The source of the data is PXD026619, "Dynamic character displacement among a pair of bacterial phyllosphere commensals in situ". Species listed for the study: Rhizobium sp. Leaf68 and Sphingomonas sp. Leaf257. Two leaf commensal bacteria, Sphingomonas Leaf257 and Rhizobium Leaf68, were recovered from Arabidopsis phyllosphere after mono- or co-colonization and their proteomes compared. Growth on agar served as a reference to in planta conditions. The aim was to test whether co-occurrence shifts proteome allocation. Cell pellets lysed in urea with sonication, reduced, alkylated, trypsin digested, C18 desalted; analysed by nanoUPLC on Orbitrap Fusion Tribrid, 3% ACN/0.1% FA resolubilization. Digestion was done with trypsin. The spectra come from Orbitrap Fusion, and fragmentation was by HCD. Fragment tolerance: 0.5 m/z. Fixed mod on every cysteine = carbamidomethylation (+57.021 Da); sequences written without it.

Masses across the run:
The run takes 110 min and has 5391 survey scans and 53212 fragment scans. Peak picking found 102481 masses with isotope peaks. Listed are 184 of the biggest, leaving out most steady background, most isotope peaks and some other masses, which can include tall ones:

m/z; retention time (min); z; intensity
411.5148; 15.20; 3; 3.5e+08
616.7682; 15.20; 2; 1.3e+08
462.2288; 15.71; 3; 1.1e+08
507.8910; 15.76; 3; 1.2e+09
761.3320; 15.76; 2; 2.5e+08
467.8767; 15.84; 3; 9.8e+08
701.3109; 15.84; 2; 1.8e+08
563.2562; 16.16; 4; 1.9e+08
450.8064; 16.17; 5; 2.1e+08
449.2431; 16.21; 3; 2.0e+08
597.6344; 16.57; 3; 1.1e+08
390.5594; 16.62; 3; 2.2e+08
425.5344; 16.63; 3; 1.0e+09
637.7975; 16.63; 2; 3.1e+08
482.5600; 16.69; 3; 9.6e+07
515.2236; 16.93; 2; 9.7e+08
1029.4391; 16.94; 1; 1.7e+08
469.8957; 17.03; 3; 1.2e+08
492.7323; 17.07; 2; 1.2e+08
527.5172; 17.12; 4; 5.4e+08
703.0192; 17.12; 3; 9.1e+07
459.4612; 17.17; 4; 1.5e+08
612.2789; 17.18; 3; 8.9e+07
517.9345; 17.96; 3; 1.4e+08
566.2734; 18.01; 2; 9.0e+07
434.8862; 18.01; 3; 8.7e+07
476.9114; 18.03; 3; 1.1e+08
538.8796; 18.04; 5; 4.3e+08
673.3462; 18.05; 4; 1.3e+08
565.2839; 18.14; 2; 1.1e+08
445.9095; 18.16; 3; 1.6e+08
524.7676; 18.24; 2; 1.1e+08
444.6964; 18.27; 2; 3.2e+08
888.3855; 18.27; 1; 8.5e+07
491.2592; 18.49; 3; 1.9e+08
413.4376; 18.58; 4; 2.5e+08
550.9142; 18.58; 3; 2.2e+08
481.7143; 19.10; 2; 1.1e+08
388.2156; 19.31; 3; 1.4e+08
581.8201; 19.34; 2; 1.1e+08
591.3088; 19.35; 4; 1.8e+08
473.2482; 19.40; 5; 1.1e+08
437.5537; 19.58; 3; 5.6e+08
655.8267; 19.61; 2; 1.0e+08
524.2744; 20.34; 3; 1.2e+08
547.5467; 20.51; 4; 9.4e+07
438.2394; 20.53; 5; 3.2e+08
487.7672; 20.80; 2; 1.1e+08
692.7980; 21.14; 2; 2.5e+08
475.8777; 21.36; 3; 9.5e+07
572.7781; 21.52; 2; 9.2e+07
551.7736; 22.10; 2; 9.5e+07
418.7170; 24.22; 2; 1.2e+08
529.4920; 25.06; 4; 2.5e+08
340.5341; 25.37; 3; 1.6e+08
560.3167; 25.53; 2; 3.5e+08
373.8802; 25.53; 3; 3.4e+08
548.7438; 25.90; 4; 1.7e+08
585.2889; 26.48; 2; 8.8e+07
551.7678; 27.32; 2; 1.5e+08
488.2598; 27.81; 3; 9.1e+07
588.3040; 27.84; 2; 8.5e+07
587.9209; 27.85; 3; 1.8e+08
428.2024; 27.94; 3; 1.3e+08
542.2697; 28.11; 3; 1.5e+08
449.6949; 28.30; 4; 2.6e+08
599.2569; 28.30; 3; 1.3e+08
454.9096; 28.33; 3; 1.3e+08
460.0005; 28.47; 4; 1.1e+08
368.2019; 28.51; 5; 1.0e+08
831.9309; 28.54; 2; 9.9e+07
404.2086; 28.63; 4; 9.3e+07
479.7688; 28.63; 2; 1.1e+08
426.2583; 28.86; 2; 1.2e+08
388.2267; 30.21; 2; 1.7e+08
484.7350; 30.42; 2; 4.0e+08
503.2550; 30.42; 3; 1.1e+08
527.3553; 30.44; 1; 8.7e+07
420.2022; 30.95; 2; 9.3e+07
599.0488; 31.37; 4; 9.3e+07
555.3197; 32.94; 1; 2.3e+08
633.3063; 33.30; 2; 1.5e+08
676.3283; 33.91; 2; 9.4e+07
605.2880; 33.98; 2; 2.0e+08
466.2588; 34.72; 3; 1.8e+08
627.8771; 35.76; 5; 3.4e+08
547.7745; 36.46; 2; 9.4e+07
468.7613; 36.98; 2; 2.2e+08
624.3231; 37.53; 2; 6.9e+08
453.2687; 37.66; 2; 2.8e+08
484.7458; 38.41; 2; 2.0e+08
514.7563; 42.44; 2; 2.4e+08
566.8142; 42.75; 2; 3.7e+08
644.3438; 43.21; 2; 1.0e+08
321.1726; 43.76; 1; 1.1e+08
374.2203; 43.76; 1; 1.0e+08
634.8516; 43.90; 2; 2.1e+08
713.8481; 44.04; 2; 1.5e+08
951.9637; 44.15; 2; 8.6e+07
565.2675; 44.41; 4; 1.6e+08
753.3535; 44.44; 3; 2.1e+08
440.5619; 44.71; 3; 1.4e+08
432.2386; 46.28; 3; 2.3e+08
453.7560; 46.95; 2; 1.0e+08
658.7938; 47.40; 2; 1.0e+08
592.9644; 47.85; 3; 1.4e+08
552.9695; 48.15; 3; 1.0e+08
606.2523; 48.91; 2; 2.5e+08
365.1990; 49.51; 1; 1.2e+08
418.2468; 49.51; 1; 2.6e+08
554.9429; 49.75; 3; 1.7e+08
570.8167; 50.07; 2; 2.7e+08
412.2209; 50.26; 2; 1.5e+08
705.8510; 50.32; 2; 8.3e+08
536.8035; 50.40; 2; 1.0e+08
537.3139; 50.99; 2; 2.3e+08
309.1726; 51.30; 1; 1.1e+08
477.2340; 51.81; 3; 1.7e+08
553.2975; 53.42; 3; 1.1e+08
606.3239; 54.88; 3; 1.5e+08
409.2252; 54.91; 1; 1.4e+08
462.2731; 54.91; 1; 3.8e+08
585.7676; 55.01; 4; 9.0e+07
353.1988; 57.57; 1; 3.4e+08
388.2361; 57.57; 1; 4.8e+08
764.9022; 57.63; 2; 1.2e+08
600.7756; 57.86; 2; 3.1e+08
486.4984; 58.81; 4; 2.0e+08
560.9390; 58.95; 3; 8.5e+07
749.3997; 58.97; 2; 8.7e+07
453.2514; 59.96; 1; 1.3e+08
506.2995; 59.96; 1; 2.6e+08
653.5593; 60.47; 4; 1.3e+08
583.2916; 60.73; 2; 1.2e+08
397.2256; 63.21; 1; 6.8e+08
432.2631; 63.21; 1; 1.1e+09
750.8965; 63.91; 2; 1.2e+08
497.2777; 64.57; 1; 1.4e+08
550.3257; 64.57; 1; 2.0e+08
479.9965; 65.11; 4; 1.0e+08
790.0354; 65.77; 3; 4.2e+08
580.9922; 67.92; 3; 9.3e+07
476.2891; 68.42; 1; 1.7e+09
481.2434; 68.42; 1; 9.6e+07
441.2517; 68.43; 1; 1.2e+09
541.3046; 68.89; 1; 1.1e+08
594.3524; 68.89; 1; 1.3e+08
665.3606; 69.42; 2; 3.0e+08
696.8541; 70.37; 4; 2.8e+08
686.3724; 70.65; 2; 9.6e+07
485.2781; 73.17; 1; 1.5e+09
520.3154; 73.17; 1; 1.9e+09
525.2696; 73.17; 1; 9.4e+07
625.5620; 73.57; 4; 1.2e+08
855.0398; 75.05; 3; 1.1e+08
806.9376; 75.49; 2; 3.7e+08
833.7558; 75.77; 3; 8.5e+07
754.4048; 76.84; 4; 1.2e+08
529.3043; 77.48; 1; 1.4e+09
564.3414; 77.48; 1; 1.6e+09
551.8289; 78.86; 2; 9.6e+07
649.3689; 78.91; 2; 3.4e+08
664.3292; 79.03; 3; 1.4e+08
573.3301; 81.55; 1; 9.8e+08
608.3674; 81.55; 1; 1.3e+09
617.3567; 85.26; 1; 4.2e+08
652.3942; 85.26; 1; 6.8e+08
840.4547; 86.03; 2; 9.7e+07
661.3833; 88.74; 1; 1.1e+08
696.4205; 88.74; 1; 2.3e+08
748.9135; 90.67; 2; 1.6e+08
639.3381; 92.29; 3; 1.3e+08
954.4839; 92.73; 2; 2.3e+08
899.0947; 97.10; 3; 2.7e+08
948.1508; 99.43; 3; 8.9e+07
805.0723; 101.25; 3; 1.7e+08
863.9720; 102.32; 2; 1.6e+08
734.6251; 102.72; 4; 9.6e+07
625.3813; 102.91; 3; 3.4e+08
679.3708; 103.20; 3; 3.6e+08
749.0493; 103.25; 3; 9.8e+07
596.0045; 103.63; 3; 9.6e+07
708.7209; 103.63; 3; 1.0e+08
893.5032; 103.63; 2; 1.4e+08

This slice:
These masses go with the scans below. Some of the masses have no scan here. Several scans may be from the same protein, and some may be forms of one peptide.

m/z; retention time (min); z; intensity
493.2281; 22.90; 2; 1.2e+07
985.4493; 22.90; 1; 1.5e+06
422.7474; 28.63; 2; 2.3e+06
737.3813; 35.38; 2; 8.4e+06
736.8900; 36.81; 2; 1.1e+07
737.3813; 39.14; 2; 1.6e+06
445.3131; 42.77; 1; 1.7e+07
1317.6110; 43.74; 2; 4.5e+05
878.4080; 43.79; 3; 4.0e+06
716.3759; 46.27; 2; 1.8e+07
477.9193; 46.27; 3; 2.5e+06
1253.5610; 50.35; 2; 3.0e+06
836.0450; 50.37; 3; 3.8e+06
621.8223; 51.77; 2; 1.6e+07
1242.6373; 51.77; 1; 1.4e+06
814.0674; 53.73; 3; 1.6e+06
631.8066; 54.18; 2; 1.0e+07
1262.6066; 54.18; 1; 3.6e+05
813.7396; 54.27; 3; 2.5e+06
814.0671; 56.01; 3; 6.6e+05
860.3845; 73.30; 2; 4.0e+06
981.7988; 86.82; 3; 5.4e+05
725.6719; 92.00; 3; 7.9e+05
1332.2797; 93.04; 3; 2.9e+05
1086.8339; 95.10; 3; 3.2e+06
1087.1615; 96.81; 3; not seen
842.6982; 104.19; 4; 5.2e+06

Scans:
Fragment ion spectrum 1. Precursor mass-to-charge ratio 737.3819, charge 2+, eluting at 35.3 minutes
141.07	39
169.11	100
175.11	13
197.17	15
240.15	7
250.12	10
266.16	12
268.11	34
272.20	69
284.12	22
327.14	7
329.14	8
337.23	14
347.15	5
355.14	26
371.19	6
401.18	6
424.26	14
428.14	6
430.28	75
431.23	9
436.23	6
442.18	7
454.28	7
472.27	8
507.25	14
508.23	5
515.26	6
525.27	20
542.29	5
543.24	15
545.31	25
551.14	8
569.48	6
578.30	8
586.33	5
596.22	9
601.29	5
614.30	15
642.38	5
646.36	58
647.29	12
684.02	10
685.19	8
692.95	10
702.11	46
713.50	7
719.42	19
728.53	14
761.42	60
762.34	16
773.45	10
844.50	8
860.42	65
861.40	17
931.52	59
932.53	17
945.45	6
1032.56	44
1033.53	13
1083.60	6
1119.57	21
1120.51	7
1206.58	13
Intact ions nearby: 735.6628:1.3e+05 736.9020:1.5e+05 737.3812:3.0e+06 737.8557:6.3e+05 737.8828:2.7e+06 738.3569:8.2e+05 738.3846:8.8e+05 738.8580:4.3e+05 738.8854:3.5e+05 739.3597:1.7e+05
Peptide matches:
1. APVSSTAVDTN[+0.9840]GVVR	confident
Protein: TonB-dependent receptor (HKX05_19900, A0A7Y7QYJ5, Sphingomonas sanguinis)
Explained peaks:
ion	m/z
a2	141.07
b2	169.11
y1	175.11
a3	240.15
b3-H2O	250.12
b3	268.11
a4	327.14
b4-H2O	337.23
b4	355.14
b5-H2O	424.26
y4	430.28
y4 isotope	431.23
b5	442.18
a6	515.26
b6-H2O	525.27
b6	543.24
y5	545.31
a7	586.33
b7-H2O	596.22
b7	614.30
y6	646.36
y6 isotope	647.29
y14-H2O 2+	692.95
y14 2+	702.11
b8	713.50
parent-H2O 2+	728.53
y7	761.42
y7 isotope	762.34
y8	860.42
y8 isotope	861.40
y9	931.52
y9 isotope	932.53
y10	1032.56
y10 isotope	1033.53
b12-H2O	1083.60
y11	1119.57
y11 isotope	1120.51
y12	1206.58

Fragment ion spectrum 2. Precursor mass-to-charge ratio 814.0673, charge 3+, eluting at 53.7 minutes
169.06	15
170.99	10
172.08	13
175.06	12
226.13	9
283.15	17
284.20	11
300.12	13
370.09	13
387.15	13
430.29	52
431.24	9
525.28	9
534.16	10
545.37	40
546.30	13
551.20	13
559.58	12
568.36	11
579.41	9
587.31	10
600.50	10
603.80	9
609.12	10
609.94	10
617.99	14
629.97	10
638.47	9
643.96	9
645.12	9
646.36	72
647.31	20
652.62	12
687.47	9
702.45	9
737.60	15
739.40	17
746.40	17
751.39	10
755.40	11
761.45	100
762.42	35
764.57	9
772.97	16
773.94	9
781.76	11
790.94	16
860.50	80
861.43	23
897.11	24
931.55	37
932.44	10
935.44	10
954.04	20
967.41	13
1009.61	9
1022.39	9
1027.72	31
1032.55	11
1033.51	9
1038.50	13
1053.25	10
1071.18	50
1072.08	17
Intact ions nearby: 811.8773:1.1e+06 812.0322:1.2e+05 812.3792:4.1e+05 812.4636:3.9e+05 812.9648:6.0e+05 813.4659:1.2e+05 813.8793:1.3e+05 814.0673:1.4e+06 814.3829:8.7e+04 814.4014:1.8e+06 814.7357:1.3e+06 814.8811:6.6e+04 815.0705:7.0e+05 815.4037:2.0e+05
Against scan 1, the neutral mass is about 966.43 Da heavier. Recurring here: that scan's y1, y4, y5, y6, y7, y8, y9 and y10.
Peptide matches:
1. GNQSFNYRAPVSSTAVDTN[+0.9840]GVVR	probable
Protein: TonB-dependent receptor (HKX05_19900, A0A7Y7QYJ5, Sphingomonas sanguinis)
Explained peaks:
ion	m/z
b2	172.08
y1	175.06
b3-NH3	283.15
b3	300.12
b4	387.15
y4	430.29
y4 isotope	431.24
y5	545.37
y5 isotope	546.30
b10 2+	568.36
y12 2+	603.80
b11 2+	617.99
y6	646.36
y6 isotope	647.31
y15 2+	737.60
b14-H2O 2+	746.40
b14 2+	755.40
y7	761.45
y7 isotope	762.42
b15 2+	790.94
y8	860.50
y8 isotope	861.43
y17 2+	897.11
y9	931.55
y9 isotope	932.44
y18 2+	954.04
b8	967.41
y19 2+	1027.72
y10	1032.55
y10 isotope	1033.51
b9	1038.50
y20 2+	1071.18

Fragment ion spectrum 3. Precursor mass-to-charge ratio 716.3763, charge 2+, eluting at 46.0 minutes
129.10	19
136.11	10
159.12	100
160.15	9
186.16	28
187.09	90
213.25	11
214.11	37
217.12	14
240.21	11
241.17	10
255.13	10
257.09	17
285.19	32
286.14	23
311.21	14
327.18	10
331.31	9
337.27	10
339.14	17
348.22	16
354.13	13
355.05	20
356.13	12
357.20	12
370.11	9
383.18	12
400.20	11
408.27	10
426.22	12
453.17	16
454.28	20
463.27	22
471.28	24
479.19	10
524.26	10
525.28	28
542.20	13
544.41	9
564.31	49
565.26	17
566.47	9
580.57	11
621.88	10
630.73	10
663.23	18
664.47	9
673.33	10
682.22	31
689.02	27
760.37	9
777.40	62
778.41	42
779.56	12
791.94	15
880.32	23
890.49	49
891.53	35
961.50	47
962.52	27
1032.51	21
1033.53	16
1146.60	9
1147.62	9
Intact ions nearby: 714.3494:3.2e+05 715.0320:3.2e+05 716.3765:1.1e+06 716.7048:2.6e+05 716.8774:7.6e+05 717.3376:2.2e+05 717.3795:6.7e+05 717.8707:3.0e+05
Peptide matches:
1. SVVNAAINVTDNSK	confident
Protein: TonB-dependent receptor (HKX05_19900, A0A7Y7QYJ5, Sphingomonas sanguinis)
Explained peaks:
ion	m/z
y1-H2O	129.10
a2	159.12
b2	187.09
y2-NH3	217.12
y3	348.22
b4-NH3	383.18
b4	400.20
b5-H2O	453.17
b5-NH3	454.28
y4	463.27
b5	471.28
b6-H2O	524.26
b6-NH3	525.28
b6	542.20
y5	564.31
y5 isotope	565.26
y6	663.23
y7-NH3	760.37
y7	777.40
y8	890.49
y8 isotope	891.53
y9	961.50
y9 isotope	962.52
y10	1032.51
y10 isotope	1033.53
y11	1146.60

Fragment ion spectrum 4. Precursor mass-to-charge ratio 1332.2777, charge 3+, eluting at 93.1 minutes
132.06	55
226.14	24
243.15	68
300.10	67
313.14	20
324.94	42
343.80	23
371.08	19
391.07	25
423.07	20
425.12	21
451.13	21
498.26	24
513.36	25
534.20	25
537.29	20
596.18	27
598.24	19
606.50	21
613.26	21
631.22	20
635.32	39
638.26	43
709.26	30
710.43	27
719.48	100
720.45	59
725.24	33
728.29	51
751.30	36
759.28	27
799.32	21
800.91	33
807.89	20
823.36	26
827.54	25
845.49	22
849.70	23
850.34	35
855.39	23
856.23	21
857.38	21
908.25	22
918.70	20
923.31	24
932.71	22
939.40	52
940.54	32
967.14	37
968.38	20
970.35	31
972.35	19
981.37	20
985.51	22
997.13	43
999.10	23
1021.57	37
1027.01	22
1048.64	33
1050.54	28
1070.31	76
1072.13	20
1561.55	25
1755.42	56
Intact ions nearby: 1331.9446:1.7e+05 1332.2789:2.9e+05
Peptide matches:
1. NQGANGAFN[+0.9840]NTFFLTPCPTGNATCPAGGFVRDTNTFR isolated at M+1	unlikely
2. NQGANGAFNN[+0.9840]TFFLTPCPTGNATCPAGGFVRDTNTFR isolated at M+1	unlikely
3. NQGANGAFNNTFFLTPCPTGN[+0.9840]ATCPAGGFVRDTNTFR isolated at M+1	unlikely
4. NQGANGAFNNTFFLTPCPTGNATCPAGGFVRDTNTFR isolated at M+2	unlikely
The 1 Da shift has two readings: isotope or deamidation.
Protein: TonB-dependent receptor (HKX05_19900, A0A7Y7QYJ5, Sphingomonas sanguinis)
Explained peaks, assuming the first:
ion	m/z
b2-NH3	226.14
b2	243.15
b3	300.10
b4	371.08
y3	423.07
y4	537.29
b7-NH3	596.18
b7	613.26
y11 2+	635.32
y5	638.26
y13 2+	719.48
y14 2+ or y22 3+	799.32
b9-H2O	857.38
b10-NH3	972.35
y19 2+	1021.57
y20 2+	1070.31
y32 2+	1755.42

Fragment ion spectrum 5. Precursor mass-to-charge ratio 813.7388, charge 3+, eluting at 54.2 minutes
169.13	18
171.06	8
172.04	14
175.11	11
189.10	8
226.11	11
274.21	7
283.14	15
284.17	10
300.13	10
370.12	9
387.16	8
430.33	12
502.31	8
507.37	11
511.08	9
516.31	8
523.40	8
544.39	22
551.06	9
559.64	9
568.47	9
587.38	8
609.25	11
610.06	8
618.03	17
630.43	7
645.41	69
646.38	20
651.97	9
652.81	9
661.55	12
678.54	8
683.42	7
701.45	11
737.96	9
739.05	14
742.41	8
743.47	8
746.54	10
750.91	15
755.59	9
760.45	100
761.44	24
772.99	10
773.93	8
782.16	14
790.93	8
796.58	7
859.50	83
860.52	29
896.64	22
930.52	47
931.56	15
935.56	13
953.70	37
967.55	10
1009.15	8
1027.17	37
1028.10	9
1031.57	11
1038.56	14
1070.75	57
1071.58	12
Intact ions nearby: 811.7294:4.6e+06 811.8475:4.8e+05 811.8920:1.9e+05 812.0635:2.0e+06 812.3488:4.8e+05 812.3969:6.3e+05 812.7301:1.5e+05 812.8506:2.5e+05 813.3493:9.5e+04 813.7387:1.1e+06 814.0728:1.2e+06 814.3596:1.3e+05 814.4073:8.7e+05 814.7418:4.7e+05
Relative to scan 2, this peptide measures about 0.99 Da lighter. The peaks in common include scan 2's b11 2+, b14 2+, b15 2+, y1, y4, y17 2+, y18 2+ and y20 2+.
Peptide matches:
1. GNQSFNYRAPVSSTAVDTNGVVR	confident
Protein: TonB-dependent receptor (HKX05_19900, A0A7Y7QYJ5, Sphingomonas sanguinis)
Explained peaks:
ion	m/z
b2	172.04
y1	175.11
y2	274.21
b3-NH3	283.14
b3	300.13
b4	387.16
y4	430.33
y5	544.39
b10 2+	568.47
b11 2+	618.03
y6	645.41
y6 isotope	646.38
b12 2+	661.55
y14 2+	701.45
y7-H2O	742.41
b14-H2O 2+	746.54
b14 2+	755.59
y7	760.45
y7 isotope	761.44
b15 2+	790.93
y8	859.50
y8 isotope	860.52
y17 2+	896.64
y9	930.52
y9 isotope	931.56
y18 2+	953.70
b8	967.55
y19 2+	1027.17
y10	1031.57
b9	1038.56
y20 2+	1070.75

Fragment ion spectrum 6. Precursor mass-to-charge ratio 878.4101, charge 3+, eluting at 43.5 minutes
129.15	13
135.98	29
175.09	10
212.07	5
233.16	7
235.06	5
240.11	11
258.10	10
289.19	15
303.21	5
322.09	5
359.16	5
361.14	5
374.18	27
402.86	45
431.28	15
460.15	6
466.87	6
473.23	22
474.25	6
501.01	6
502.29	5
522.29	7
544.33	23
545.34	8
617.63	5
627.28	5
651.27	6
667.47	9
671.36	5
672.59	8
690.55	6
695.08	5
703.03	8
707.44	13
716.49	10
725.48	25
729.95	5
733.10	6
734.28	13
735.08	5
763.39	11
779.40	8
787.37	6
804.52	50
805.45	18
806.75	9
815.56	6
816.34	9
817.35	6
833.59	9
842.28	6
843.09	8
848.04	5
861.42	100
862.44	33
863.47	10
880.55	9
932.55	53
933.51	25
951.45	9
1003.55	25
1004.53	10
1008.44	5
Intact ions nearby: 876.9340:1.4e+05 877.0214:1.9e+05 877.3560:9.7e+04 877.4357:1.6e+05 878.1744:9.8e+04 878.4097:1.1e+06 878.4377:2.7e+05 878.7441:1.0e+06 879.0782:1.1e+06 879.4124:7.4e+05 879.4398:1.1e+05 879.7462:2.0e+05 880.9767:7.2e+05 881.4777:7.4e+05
Peptide matches:
1. KETYEQTAGDEQSYAAGPYAVAQR	confident
Protein: TonB-dependent receptor (HKX05_19900, A0A7Y7QYJ5, Sphingomonas sanguinis)
Explained peaks:
ion	m/z
Imm-Y	135.98
y1	175.09
b2-H2O	240.11
b2	258.10
y2	303.21
b3	359.16
y3	374.18
y7 2+	402.86
y8 2+	431.28
y9 2+	466.87
y4	473.23
y4 isotope	474.25
y10 2+	502.29
b4	522.29
y5	544.33
y5 isotope	545.34
b5	651.27
y6	707.44
b13-H2O 2+	725.48
b13 2+	734.28
b6	779.40
y7-NH3	787.37
y7	804.52
y7 isotope	805.45
b14 2+	816.34
y8	861.42
y8 isotope	862.44
y9	932.55
y9 isotope	933.51
b8	951.45
y10	1003.55
y10 isotope	1004.53
b9	1008.44

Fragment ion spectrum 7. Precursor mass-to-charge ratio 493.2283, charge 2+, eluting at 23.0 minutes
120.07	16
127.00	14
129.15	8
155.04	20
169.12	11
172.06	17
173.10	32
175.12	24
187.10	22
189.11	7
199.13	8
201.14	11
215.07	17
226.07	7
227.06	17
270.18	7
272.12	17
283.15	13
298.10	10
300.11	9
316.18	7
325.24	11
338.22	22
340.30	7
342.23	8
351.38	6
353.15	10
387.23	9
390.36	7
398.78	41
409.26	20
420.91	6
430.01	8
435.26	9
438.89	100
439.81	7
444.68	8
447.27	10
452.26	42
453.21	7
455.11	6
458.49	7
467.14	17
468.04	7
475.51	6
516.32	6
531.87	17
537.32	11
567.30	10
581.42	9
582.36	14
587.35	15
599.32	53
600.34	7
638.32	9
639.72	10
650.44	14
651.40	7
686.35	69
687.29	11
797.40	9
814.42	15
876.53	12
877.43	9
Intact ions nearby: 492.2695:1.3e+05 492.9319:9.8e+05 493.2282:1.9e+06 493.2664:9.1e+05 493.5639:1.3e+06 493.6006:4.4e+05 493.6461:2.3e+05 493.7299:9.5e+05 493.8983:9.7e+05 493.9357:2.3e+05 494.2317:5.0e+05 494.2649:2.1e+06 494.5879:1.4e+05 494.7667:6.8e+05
Relative to scan 5, this peptide measures about 1453.75 Da lighter. The peaks in common include scan 5's b2, b3, b4 and y1.
Peptide matches:
1. GNQSFNYR	confident
Protein: TonB-dependent receptor (HKX05_19900, A0A7Y7QYJ5, Sphingomonas sanguinis)
Explained peaks:
ion	m/z
Imm-F	120.07
b2-NH3	155.04
b2	172.06
y1	175.12
a3	272.12
b3-NH3	283.15
b3	300.11
y2	338.22
b4	387.23
y6-H2O 2+	398.78
y3-NH3	435.26
y3	452.26
y3 isotope	453.21
b5-H2O	516.32
y4	599.32
y4 isotope	600.34
y5	686.35
y5 isotope	687.29
y6-NH3	797.40
y6	814.42

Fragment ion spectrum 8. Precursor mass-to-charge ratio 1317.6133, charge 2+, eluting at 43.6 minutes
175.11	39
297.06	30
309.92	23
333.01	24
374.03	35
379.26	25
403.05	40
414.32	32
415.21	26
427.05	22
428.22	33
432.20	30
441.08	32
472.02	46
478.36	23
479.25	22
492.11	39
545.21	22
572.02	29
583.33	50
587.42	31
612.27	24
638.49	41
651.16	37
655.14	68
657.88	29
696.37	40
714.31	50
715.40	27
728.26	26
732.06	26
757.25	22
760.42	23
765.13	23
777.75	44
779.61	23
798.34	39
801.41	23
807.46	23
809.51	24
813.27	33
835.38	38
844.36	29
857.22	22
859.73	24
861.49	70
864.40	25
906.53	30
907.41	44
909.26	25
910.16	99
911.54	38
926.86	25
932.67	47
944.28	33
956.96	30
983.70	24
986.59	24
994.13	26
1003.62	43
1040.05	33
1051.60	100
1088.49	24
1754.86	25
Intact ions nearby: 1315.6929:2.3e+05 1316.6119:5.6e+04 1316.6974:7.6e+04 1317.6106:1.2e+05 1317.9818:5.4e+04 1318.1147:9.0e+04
Peptide matches:
1. KETYEQTAGDEQSYAAGPYAVAQR isolated at M+1	probable
Protein: TonB-dependent receptor (HKX05_19900, A0A7Y7QYJ5, Sphingomonas sanguinis)
Explained peaks:
ion	m/z
y1	175.11
y3	374.03
b5	651.16
b6	779.61
y15 2+	813.27
y8-NH3	844.36
y8	861.49
y9	932.67
y10-NH3	986.59
y10	1003.62
b16-H2O	1754.86

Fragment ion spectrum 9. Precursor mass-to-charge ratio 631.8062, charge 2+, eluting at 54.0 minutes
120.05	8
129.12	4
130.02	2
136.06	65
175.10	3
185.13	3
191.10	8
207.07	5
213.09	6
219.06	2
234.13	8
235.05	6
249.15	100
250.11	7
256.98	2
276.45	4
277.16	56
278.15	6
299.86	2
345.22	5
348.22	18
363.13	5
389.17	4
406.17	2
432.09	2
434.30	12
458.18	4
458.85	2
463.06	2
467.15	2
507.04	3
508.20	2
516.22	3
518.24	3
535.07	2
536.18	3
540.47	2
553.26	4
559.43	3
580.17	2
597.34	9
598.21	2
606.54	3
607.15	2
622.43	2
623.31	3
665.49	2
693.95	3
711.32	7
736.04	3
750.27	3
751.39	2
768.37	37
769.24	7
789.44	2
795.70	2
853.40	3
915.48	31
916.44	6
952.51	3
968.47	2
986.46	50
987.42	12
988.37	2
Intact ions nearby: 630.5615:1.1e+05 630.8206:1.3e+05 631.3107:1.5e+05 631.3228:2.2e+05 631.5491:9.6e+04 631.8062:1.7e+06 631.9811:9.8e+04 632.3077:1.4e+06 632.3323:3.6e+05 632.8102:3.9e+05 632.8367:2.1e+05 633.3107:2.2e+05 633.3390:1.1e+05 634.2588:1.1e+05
Peptide matches:
1. LYAFGNYAESK	confident
Protein: TonB-dependent receptor (HKX05_19900, A0A7Y7QYJ5, Sphingomonas sanguinis)
Explained peaks:
ion	m/z
Imm-F	120.05
y1-H2O	129.12
Imm-Y	136.06
y2	234.13
a2	249.15
b2	277.16
y3-H2O	345.22
b3	348.22
y3	363.13
y4	434.30
y8 2+	458.18
y5	597.34
y5 isotope	598.21
y6	711.32
y7-H2O	750.27
y7	768.37
y7 isotope	769.24
y8	915.48
y8 isotope	916.44
y9-H2O	968.47
y9	986.46
y9 isotope	987.42

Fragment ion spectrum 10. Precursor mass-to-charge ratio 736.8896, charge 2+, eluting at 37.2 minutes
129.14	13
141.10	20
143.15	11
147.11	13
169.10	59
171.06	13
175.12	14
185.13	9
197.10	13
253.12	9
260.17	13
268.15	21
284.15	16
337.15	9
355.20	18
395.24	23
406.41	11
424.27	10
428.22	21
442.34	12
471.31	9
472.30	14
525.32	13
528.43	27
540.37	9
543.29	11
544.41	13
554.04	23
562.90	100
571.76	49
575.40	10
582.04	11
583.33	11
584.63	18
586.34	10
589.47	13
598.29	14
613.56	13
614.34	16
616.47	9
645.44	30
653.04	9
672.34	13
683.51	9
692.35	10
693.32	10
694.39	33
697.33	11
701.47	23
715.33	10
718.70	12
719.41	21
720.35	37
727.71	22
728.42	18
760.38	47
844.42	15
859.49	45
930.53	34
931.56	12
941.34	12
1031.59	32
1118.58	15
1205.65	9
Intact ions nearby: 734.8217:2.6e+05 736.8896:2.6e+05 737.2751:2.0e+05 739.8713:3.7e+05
Compared with scan 1, this peptide measures about 0.98 Da lighter. Recurring here: that scan's b2, b3, b4, b5, b6, b7 and y1.
Peptide matches:
1. APVSSTAVDTNGVVR	confident
Protein: TonB-dependent receptor (HKX05_19900, A0A7Y7QYJ5, Sphingomonas sanguinis)
Explained peaks:
ion	m/z
a2	141.10
b2	169.10
y1	175.12
b3	268.15
b4-H2O	337.15
b4	355.20
b5-H2O	424.27
b5	442.34
b6-H2O	525.32
b6	543.29
y5	544.41
a7	586.34
b7	614.34
y6	645.44
y13 2+	653.04
y14 2+	701.47
y7	760.38
y8	859.49
y9	930.53
y9 isotope	931.56
y10	1031.59
y11	1118.58
y12	1205.65

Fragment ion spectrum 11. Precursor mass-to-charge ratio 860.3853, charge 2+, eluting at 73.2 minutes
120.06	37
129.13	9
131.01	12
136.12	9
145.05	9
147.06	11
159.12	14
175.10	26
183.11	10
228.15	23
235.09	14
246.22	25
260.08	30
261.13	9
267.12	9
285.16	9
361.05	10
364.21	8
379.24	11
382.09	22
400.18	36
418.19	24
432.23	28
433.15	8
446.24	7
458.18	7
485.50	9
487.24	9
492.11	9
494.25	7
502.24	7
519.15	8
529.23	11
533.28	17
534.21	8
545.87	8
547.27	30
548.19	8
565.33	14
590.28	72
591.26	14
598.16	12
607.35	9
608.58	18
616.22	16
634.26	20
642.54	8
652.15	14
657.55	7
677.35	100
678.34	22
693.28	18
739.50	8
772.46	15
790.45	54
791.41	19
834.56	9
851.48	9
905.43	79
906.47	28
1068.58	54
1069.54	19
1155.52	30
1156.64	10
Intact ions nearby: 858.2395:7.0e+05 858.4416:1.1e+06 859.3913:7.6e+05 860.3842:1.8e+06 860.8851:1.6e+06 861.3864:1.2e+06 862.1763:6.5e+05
Peptide matches:
1. GTSGDFSYDLSGTWAR	confident
Protein: TonB-dependent receptor (HKX05_19900, A0A7Y7QYJ5, Sphingomonas sanguinis)
Explained peaks:
ion	m/z
Imm-F	120.06
a2	131.01
Imm-Y	136.12
y1	175.10
b3-H2O or y2-H2O	228.15
y2 or b3	246.22
b4-H2O	285.16
b5-H2O	400.18
b5	418.19
y3	432.23
y3 isotope	433.15
y4	533.28
y4 isotope	534.21
b6-H2O	547.27
b6	565.33
y5	590.28
y5 isotope	591.26
b7-H2O	634.26
b7 or y11 2+	652.15
y6	677.35
y6 isotope	678.34
y7-H2O or y14-H2O 2+	772.46
y7	790.45
y7 isotope	791.41
parent-H2O 2+	851.48
y8	905.43
y8 isotope	906.47
y9	1068.58
y9 isotope	1069.54
y10	1155.52
y10 isotope	1156.64

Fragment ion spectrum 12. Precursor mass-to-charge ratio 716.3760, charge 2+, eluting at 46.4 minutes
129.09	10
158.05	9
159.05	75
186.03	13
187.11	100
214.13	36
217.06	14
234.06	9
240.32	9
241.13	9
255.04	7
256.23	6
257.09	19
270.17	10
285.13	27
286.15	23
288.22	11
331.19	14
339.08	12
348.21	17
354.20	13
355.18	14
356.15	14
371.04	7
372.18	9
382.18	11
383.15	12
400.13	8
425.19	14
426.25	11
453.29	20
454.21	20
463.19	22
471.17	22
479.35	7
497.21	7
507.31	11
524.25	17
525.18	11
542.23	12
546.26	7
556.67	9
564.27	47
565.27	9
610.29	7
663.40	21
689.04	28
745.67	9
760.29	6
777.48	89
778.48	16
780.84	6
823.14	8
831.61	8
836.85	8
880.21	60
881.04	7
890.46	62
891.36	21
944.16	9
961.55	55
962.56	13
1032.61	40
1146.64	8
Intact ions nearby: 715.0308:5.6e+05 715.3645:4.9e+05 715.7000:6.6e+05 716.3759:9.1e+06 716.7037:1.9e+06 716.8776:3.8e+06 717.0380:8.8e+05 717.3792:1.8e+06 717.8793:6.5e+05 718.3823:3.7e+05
The same precursor as scan 3 and at about the same time. Shared peaks include that scan's y4, y5, y6, y7, y8, y9, y10 and y11.
Peptide matches:
1. SVVNAAINVTDNSK	confident
Protein: TonB-dependent receptor (HKX05_19900, A0A7Y7QYJ5, Sphingomonas sanguinis)
Explained peaks:
ion	m/z
y1-H2O	129.09
a2	159.05
b2	187.11
y2-NH3	217.06
y2	234.06
b3	286.15
y3-NH3	331.19
y3	348.21
a4	372.18
b4-H2O	382.18
b4-NH3	383.15
b4	400.13
b5-H2O	453.29
b5-NH3	454.21
y4	463.19
b5	471.17
b6-H2O	524.25
b6	542.23
y5-H2O	546.26
y5	564.27
y5 isotope	565.27
y6	663.40
y7-NH3	760.29
y7	777.48
y7 isotope	778.48
y8	890.46
y8 isotope	891.36
y9	961.55
y9 isotope	962.56
y10	1032.61
y11	1146.64

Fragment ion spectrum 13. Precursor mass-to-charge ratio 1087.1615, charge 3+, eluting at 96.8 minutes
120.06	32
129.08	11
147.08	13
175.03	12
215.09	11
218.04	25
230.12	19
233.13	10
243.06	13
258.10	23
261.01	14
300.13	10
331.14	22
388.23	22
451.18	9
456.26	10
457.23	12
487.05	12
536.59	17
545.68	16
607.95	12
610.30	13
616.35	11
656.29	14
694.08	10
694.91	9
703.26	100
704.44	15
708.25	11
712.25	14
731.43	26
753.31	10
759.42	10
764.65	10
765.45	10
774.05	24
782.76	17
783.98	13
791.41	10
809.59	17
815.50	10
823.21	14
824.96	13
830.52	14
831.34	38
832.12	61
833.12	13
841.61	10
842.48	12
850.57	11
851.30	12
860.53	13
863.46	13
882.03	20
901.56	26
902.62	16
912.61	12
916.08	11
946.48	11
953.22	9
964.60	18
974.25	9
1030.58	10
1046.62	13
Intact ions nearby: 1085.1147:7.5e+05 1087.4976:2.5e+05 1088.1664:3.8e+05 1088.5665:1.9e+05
Peptide matches:
1. NQGAN[+0.9840]GAFNNTFFLTPCPTGNATCPAGGFVR	possible
2. NQGANGAFN[+0.9840]NTFFLTPCPTGNATCPAGGFVR	unlikely
3. NQGANGAFNN[+0.9840]TFFLTPCPTGNATCPAGGFVR	unlikely
Protein: TonB-dependent receptor (HKX05_19900, A0A7Y7QYJ5, Sphingomonas sanguinis), if the peptide is right
Explained peaks, assuming the first:
ion	m/z
Imm-F	120.06
y1	175.03
a2	215.09
b2	243.06
b3	300.13
y7	703.26
y7 isotope	704.44
y15 2+	782.76
y16 2+	831.34
y8	863.46
y17 2+	882.03
y9-H2O	946.48
y9	964.60

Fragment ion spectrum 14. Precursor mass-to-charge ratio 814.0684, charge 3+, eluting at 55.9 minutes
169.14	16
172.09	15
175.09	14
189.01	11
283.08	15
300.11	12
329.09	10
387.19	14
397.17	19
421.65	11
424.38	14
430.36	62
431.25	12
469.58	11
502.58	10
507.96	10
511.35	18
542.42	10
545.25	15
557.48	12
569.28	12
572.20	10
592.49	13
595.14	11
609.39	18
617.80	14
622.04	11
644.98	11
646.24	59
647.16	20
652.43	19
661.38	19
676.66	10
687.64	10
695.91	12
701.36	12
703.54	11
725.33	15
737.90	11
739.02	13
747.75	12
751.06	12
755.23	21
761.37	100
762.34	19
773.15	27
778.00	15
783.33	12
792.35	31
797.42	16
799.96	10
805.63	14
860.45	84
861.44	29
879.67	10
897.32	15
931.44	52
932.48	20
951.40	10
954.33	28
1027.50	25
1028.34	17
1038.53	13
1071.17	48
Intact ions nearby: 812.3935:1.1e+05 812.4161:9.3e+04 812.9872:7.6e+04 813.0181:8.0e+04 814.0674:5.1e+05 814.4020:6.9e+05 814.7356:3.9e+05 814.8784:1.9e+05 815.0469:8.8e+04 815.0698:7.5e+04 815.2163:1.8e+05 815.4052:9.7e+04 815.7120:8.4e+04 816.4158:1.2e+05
Same precursor as scan 2, but 2 min later. The peaks in common include scan 2's y4, y5, y6, y7, y8, y9, y19 2+ and y20 2+.
Peptide matches:
1. GNQSFNYRAPVSSTAVDTN[+0.9840]GVVR	probable
Protein: TonB-dependent receptor (HKX05_19900, A0A7Y7QYJ5, Sphingomonas sanguinis)
Explained peaks:
ion	m/z
b2	172.09
y1	175.09
b3-NH3	283.08
b3	300.11
b4	387.19
y4	430.36
y4 isotope	431.25
y5	545.25
b11 2+	617.80
y6	646.24
y6 isotope	647.16
b12-H2O 2+	652.43
b12 2+	661.38
y7	761.37
y7 isotope	762.34
a7	783.33
y8	860.45
y8 isotope	861.44
y9	931.44
y9 isotope	932.48
y19 2+	1027.50
b9	1038.53
y20 2+	1071.17

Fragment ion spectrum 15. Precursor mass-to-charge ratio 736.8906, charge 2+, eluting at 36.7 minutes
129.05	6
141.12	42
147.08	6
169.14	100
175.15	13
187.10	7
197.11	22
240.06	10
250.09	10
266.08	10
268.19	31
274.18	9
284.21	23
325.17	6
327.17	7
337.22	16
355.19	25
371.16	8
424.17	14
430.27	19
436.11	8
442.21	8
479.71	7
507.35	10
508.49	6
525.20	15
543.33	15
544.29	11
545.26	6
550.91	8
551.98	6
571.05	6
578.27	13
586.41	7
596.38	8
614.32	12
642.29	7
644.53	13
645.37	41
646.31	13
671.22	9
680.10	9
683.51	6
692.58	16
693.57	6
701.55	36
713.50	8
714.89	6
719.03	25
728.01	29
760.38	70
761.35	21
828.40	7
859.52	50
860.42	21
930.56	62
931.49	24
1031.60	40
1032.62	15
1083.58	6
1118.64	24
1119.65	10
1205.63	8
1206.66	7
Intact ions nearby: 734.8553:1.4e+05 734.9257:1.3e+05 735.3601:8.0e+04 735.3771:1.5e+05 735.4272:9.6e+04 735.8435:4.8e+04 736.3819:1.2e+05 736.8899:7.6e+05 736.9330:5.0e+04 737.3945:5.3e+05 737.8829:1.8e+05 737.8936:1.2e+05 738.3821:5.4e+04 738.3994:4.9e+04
Same precursor as scan 10 and at about the same time. Recurring here: scan 10's y6, y7, y8, y9, y10, y11, y12 and y14 2+.
Peptide matches:
1. APVSSTAVDTNGVVR	confident
Protein: TonB-dependent receptor (HKX05_19900, A0A7Y7QYJ5, Sphingomonas sanguinis)
Explained peaks:
ion	m/z
a2	141.12
b2	169.14
y1	175.15
a3	240.06
b3-H2O	250.09
b3	268.19
y2	274.18
a4	327.17
b4-H2O	337.22
b4	355.19
b5-H2O	424.17
y4	430.27
b5	442.21
y10-H2O 2+	507.35
b6	543.33
a7	586.41
b7-H2O	596.38
b7	614.32
y6	645.37
y6 isotope	646.31
y14-H2O 2+	692.58
y14 2+	701.55
b8	713.50
parent-H2O 2+	728.01
y7	760.38
y7 isotope	761.35
b9	828.40
y8	859.52
y8 isotope	860.42
y9	930.56
y9 isotope	931.49
y10	1031.60
y10 isotope	1032.62
b12-NH3	1083.58
y11	1118.64
y11 isotope	1119.65
y12	1205.63
y12 isotope	1206.66

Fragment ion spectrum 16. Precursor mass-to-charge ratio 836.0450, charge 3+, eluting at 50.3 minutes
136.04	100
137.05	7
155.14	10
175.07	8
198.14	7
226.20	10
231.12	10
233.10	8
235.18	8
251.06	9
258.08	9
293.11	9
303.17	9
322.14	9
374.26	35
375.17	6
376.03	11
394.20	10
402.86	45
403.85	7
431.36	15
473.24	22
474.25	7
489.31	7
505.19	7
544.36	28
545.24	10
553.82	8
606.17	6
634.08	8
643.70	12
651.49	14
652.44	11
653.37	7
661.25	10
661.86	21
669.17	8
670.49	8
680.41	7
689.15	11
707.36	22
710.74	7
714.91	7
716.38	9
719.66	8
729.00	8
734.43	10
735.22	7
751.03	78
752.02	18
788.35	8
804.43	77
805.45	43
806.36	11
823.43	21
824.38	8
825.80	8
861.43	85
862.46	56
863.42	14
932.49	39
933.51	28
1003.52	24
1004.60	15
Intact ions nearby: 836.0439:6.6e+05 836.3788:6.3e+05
Peptide matches:
1. ETYEQTAGDEQSYAAGPYAVAQR isolated at M+1	confident
Protein: TonB-dependent receptor (HKX05_19900, A0A7Y7QYJ5, Sphingomonas sanguinis)
Explained peaks:
ion	m/z
Imm-Y	136.04
y1	175.07
b2	231.12
y2	303.17
y3	374.26
y3 isotope	375.17
b3	394.20
y7 2+	402.86
y8 2+	431.36
y4	473.24
y4 isotope	474.25
b4-H2O	505.19
y5	544.36
y5 isotope	545.24
b12-H2O 2+	661.25
b12 2+	670.49
y6	707.36
y7	804.43
y7 isotope	805.45
b7	823.43
b7 isotope	824.38
y8	861.43
y8 isotope	862.46
y9	932.49
y9 isotope	933.51
y10	1003.52
y10 isotope	1004.60

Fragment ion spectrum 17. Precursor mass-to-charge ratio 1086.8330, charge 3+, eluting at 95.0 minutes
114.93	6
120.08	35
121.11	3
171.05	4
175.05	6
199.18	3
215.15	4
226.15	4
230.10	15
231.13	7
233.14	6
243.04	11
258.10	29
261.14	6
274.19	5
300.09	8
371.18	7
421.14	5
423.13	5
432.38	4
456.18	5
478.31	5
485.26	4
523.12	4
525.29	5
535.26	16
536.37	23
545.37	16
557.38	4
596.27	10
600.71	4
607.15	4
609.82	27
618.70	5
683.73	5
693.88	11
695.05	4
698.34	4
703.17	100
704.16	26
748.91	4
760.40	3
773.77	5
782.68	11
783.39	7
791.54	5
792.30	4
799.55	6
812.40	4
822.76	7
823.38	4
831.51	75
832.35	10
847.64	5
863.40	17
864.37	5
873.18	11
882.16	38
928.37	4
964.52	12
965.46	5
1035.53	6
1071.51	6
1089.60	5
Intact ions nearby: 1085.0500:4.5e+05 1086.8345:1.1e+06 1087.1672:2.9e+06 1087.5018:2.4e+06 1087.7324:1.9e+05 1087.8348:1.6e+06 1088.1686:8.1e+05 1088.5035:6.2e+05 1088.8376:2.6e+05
Peptide matches:
1. NQGANGAFNNTFFLTPCPTGNATCPAGGFVR	confident
Protein: TonB-dependent receptor (HKX05_19900, A0A7Y7QYJ5, Sphingomonas sanguinis)
Explained peaks:
ion	m/z
Imm-F	120.08
y1	175.05
a2	215.15
b2-NH3	226.15
b2	243.04
y2	274.19
b3	300.09
b4	371.18
y3	421.14
y4	478.31
b5	485.26
y5	535.26
b11 2+	545.37
b7-NH3	596.27
y7 or y14 2+	703.17
b8	760.40
y15 2+	782.68
y16 2+	831.51
y8	863.40
y8 isotope	864.37
y17-H2O 2+ or y17-NH3 2+	873.18
y17 2+	882.16
y9	964.52
y9 isotope	965.46
y10	1035.53
b11-H2O	1071.51

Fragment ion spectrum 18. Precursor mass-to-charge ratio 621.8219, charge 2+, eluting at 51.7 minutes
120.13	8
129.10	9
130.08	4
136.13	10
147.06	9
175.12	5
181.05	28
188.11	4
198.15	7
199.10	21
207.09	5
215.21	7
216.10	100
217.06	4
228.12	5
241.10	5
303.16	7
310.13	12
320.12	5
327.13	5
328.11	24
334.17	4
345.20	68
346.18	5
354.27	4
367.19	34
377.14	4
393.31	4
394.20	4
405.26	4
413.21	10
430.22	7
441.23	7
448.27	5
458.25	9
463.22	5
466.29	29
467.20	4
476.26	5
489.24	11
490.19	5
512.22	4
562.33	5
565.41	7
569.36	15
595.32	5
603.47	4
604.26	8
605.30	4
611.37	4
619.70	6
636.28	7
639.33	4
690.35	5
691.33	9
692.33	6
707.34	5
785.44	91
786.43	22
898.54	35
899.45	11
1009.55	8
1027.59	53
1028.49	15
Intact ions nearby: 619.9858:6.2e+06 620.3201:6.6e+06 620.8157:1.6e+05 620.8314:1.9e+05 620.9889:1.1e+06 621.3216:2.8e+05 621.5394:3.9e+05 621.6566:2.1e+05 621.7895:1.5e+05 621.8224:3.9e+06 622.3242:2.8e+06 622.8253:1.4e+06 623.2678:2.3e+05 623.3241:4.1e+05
Peptide matches:
1. SQEIYGVVGYK	confident
Protein: TonB-dependent receptor (HKX05_19900, A0A7Y7QYJ5, Sphingomonas sanguinis)
Explained peaks:
ion	m/z
y1-H2O	129.10
Imm-Y	136.13
y1	147.06
a2	188.11
b2-H2O	198.15
b2-NH3	199.10
b2	216.10
y2	310.13
b3-H2O	327.13
b3-NH3	328.11
b3	345.20
y3	367.19
y7 2+	393.31
a4	430.22
b4-NH3	441.23
y4-H2O	448.27
b4	458.25
y4	466.29
y4 isotope	467.20
y5	565.41
y10-H2O 2+	569.36
b5-NH3	604.26
y7	785.44
y7 isotope	786.43
y8	898.54
y8 isotope	899.45
y9-H2O	1009.55
y9	1027.59
y9 isotope	1028.49

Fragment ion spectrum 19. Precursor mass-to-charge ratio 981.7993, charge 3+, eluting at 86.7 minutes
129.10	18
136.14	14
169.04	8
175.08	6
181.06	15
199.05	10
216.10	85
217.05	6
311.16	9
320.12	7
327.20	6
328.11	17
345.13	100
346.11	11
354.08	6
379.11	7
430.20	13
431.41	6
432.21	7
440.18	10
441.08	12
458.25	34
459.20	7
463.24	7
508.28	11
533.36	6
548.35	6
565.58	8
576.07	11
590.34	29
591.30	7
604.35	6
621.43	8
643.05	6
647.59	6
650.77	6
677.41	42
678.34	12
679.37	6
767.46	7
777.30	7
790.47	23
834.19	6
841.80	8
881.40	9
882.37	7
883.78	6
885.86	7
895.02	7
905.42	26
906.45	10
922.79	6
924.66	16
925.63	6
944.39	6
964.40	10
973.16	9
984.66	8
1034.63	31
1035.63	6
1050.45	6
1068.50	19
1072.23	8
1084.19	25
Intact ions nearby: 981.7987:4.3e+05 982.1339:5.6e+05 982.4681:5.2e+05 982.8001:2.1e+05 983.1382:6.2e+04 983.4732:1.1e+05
Against scan 11, the neutral mass is about 1223.62 Da heavier. The peaks in common include scan 11's y1, y3, y4, y5, y6, y7, y8 and y9.
Peptide matches:
1. SQEIYGVVGYKGTSGDFSYDLSGTWAR	confident
Protein: TonB-dependent receptor (HKX05_19900, A0A7Y7QYJ5, Sphingomonas sanguinis)
Explained peaks:
ion	m/z
Imm-Y	136.14
y1	175.08
b2-NH3	199.05
b2	216.10
b5 2+	311.16
b3-H2O	327.20
b3-NH3	328.11
b3	345.13
a4	430.20
y3	432.21
b4-H2O	440.18
b4	458.25
b4 isotope	459.20
y4	533.36
y5	590.34
y5 isotope	591.30
b5	621.43
y6	677.41
b7	777.30
y7	790.47
b17 2+	895.02
y8	905.42
y8 isotope	906.45
y17 2+	924.66
y19 2+	1034.63
y9-H2O	1050.45
y9	1068.50
y20 2+	1084.19

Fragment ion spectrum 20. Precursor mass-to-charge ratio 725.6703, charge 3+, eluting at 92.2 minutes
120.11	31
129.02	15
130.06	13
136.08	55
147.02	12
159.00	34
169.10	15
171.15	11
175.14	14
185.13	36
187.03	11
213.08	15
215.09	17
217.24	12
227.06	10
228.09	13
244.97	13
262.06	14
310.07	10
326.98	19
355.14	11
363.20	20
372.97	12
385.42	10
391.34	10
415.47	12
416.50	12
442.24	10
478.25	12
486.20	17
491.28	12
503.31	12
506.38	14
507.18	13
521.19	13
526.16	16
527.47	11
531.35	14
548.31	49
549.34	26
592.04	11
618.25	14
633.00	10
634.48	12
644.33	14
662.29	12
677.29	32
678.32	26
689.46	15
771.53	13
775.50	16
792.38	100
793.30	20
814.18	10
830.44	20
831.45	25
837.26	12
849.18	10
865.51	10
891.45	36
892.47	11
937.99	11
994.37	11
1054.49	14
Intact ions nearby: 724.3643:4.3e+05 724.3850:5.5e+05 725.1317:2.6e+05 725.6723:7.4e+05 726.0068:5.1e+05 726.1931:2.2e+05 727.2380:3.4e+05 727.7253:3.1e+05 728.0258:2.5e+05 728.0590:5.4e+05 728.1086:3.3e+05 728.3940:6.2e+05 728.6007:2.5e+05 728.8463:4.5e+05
Peptide matches:
1. GTWGFISATAEYVDEGQTSR	confident
Protein: TonB-dependent receptor (HKX05_19900, A0A7Y7QYJ5, Sphingomonas sanguinis)
Explained peaks:
ion	m/z
Imm-F	120.11
Imm-Y	136.08
y1	175.14
y2	262.06
y3	363.20
y4	491.28
b5-H2O or y5-NH3	531.35
y5	548.31
b6-H2O	644.33
b6	662.29
y6	677.29
y7	792.38
y7 isotope	793.30
y8	891.45
y8 isotope	892.47
y9	1054.49

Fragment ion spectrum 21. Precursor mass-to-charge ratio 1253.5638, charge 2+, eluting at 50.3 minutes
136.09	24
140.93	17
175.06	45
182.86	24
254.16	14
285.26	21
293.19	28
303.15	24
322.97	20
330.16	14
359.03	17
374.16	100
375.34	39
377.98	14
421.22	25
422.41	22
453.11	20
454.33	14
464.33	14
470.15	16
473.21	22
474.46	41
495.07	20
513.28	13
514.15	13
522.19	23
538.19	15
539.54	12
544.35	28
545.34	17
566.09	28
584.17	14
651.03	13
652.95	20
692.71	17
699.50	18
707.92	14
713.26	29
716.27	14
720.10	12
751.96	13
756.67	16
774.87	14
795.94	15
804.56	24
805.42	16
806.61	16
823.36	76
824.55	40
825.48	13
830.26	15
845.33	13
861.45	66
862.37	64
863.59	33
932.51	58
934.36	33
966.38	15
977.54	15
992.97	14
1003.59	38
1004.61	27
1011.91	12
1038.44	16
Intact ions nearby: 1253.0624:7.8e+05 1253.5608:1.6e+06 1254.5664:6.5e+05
Peptide matches:
1. ETYEQTAGDEQSYAAGPYAVAQR isolated at M+1	confident
Protein: TonB-dependent receptor (HKX05_19900, A0A7Y7QYJ5, Sphingomonas sanguinis)
Explained peaks:
ion	m/z
Imm-Y	136.09
y1	175.06
y2-H2O	285.26
y2	303.15
y3	374.16
y4	473.21
y5	544.35
y7 or y15-H2O 2+	804.56
b7	823.36
b7 isotope	824.55
y8	861.45
y9	932.51
y10	1003.59
y10 isotope	1004.61

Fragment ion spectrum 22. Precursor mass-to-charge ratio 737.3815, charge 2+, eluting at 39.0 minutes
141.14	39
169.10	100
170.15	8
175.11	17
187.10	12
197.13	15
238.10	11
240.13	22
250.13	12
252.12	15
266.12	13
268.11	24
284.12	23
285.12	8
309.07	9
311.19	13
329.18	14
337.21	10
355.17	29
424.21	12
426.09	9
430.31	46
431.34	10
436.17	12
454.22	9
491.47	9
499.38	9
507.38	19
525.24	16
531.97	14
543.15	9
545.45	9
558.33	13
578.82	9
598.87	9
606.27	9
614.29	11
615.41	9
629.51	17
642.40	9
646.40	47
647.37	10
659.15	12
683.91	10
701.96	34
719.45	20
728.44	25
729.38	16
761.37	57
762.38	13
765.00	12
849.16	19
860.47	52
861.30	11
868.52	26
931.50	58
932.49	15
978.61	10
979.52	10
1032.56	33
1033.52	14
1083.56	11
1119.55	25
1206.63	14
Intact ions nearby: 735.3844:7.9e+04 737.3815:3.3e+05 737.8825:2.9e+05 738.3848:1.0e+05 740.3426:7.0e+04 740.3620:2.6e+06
The same precursor as scan 1, but 4 min later. Recurring here: scan 1's y6, y7, y8, y9, y10, y11, y12 and y14 2+.
Peptide matches:
1. APVSSTAVDTN[+0.9840]GVVR	probable
Protein: TonB-dependent receptor (HKX05_19900, A0A7Y7QYJ5, Sphingomonas sanguinis)
Explained peaks:
ion	m/z
a2	141.14
b2	169.10
y1	175.11
a3	240.13
b3-H2O	250.13
b3	268.11
b4-H2O	337.21
b4	355.17
b5-H2O	424.21
y4	430.31
y4 isotope	431.34
b6-H2O	525.24
b6	543.15
y5	545.45
b7	614.29
y6	646.40
y6 isotope	647.37
y14 2+	701.96
parent-H2O 2+	728.44
y7	761.37
y7 isotope	762.38
y8	860.47
y8 isotope	861.30
y9	931.50
y9 isotope	932.49
y10	1032.56
y10 isotope	1033.52
b12-H2O	1083.56
y11	1119.55
y12	1206.63

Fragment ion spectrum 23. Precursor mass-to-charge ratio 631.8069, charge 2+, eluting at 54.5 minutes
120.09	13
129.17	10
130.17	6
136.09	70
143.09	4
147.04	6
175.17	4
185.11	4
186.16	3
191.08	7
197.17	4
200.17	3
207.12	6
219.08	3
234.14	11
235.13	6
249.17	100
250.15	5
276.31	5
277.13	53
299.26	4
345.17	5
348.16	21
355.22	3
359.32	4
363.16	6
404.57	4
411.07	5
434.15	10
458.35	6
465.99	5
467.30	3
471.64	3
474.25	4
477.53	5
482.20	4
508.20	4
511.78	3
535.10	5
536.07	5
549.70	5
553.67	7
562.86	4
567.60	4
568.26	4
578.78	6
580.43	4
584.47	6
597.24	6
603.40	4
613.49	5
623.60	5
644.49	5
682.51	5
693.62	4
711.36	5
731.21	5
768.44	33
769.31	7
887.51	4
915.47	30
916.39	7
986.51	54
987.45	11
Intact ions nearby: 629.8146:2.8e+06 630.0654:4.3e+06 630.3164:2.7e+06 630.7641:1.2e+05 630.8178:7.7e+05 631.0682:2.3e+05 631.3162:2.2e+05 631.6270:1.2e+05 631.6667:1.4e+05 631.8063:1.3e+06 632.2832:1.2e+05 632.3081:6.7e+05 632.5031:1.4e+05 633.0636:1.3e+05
Same precursor as scan 9 and at about the same time. The peaks in common include scan 9's y2, y3, y4, y5, y6, y7, y8 and y9.
Peptide matches:
1. LYAFGNYAESK	confident
Protein: TonB-dependent receptor (HKX05_19900, A0A7Y7QYJ5, Sphingomonas sanguinis)
Explained peaks:
ion	m/z
Imm-F	120.09
y1-H2O	129.17
Imm-Y	136.09
y1	147.04
y2	234.14
a2	249.17
b2	277.13
y3-H2O	345.17
b3	348.16
y3	363.16
y4	434.15
a4	467.30
y5	597.24
y6	711.36
y7	768.44
y7 isotope	769.31
y8	915.47
y8 isotope	916.39
y9	986.51
y9 isotope	987.45

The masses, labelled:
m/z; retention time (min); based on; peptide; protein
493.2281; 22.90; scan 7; GNQSFNYR; TonB-dependent receptor (A0A7Y7QYJ5)
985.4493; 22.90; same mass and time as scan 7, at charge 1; GNQSFNYR; TonB-dependent receptor (A0A7Y7QYJ5)
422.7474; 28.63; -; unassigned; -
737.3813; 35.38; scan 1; APVSSTAVDTN[+0.9840]GVVR; TonB-dependent receptor (A0A7Y7QYJ5)
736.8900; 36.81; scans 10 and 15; APVSSTAVDTNGVVR; TonB-dependent receptor (A0A7Y7QYJ5)
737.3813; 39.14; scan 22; APVSSTAVDTN[+0.9840]GVVR; TonB-dependent receptor (A0A7Y7QYJ5)
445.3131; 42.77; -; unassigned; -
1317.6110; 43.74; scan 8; KETYEQTAGDEQSYAAGPYAVAQR isolated at M+1; TonB-dependent receptor (A0A7Y7QYJ5)
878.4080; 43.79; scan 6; KETYEQTAGDEQSYAAGPYAVAQR; TonB-dependent receptor (A0A7Y7QYJ5)
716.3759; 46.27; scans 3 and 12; SVVNAAINVTDNSK; TonB-dependent receptor (A0A7Y7QYJ5)
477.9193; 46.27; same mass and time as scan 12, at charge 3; SVVNAAINVTDNSK; TonB-dependent receptor (A0A7Y7QYJ5)
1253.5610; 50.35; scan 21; ETYEQTAGDEQSYAAGPYAVAQR isolated at M+1; TonB-dependent receptor (A0A7Y7QYJ5)
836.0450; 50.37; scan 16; ETYEQTAGDEQSYAAGPYAVAQR isolated at M+1; TonB-dependent receptor (A0A7Y7QYJ5)
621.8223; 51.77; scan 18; SQEIYGVVGYK; TonB-dependent receptor (A0A7Y7QYJ5)
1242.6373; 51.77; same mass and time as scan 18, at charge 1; SQEIYGVVGYK; TonB-dependent receptor (A0A7Y7QYJ5)
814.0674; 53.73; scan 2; GNQSFNYRAPVSSTAVDTN[+0.9840]GVVR; TonB-dependent receptor (A0A7Y7QYJ5)
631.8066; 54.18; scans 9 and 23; LYAFGNYAESK; TonB-dependent receptor (A0A7Y7QYJ5)
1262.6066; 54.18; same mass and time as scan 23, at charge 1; LYAFGNYAESK; TonB-dependent receptor (A0A7Y7QYJ5)
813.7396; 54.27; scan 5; GNQSFNYRAPVSSTAVDTNGVVR; TonB-dependent receptor (A0A7Y7QYJ5)
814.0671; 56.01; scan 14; GNQSFNYRAPVSSTAVDTN[+0.9840]GVVR; TonB-dependent receptor (A0A7Y7QYJ5)
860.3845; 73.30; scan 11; GTSGDFSYDLSGTWAR; TonB-dependent receptor (A0A7Y7QYJ5)
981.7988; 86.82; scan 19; SQEIYGVVGYKGTSGDFSYDLSGTWAR; TonB-dependent receptor (A0A7Y7QYJ5)
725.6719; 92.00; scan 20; GTWGFISATAEYVDEGQTSR; TonB-dependent receptor (A0A7Y7QYJ5)
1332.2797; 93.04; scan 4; NQGANGAFN[+0.9840]NTFFLTPCPTGNATCPAGGFVRDTNTFR isolated at M+1 (uncertain); TonB-dependent receptor (A0A7Y7QYJ5)
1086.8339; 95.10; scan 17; NQGANGAFNNTFFLTPCPTGNATCPAGGFVR; TonB-dependent receptor (A0A7Y7QYJ5)
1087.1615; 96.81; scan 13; NQGAN[+0.9840]GAFNNTFFLTPCPTGNATCPAGGFVR (uncertain); TonB-dependent receptor (A0A7Y7QYJ5), if the peptide is right
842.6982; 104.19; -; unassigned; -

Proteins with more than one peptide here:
- Scans 1, 2, 3, 4, 5, 6, 7, 8, 9, 10, 11, 12, 14, 15, 16, 17, 18, 19, 20, 21, 22 and 23: 13 peptides of TonB-dependent receptor (HKX05_19900, A0A7Y7QYJ5, Sphingomonas sanguinis). These scans cover residues 237-256, 297-381, 398-424 and 485-508 of its 897 residues. Scan 13 may belong here too.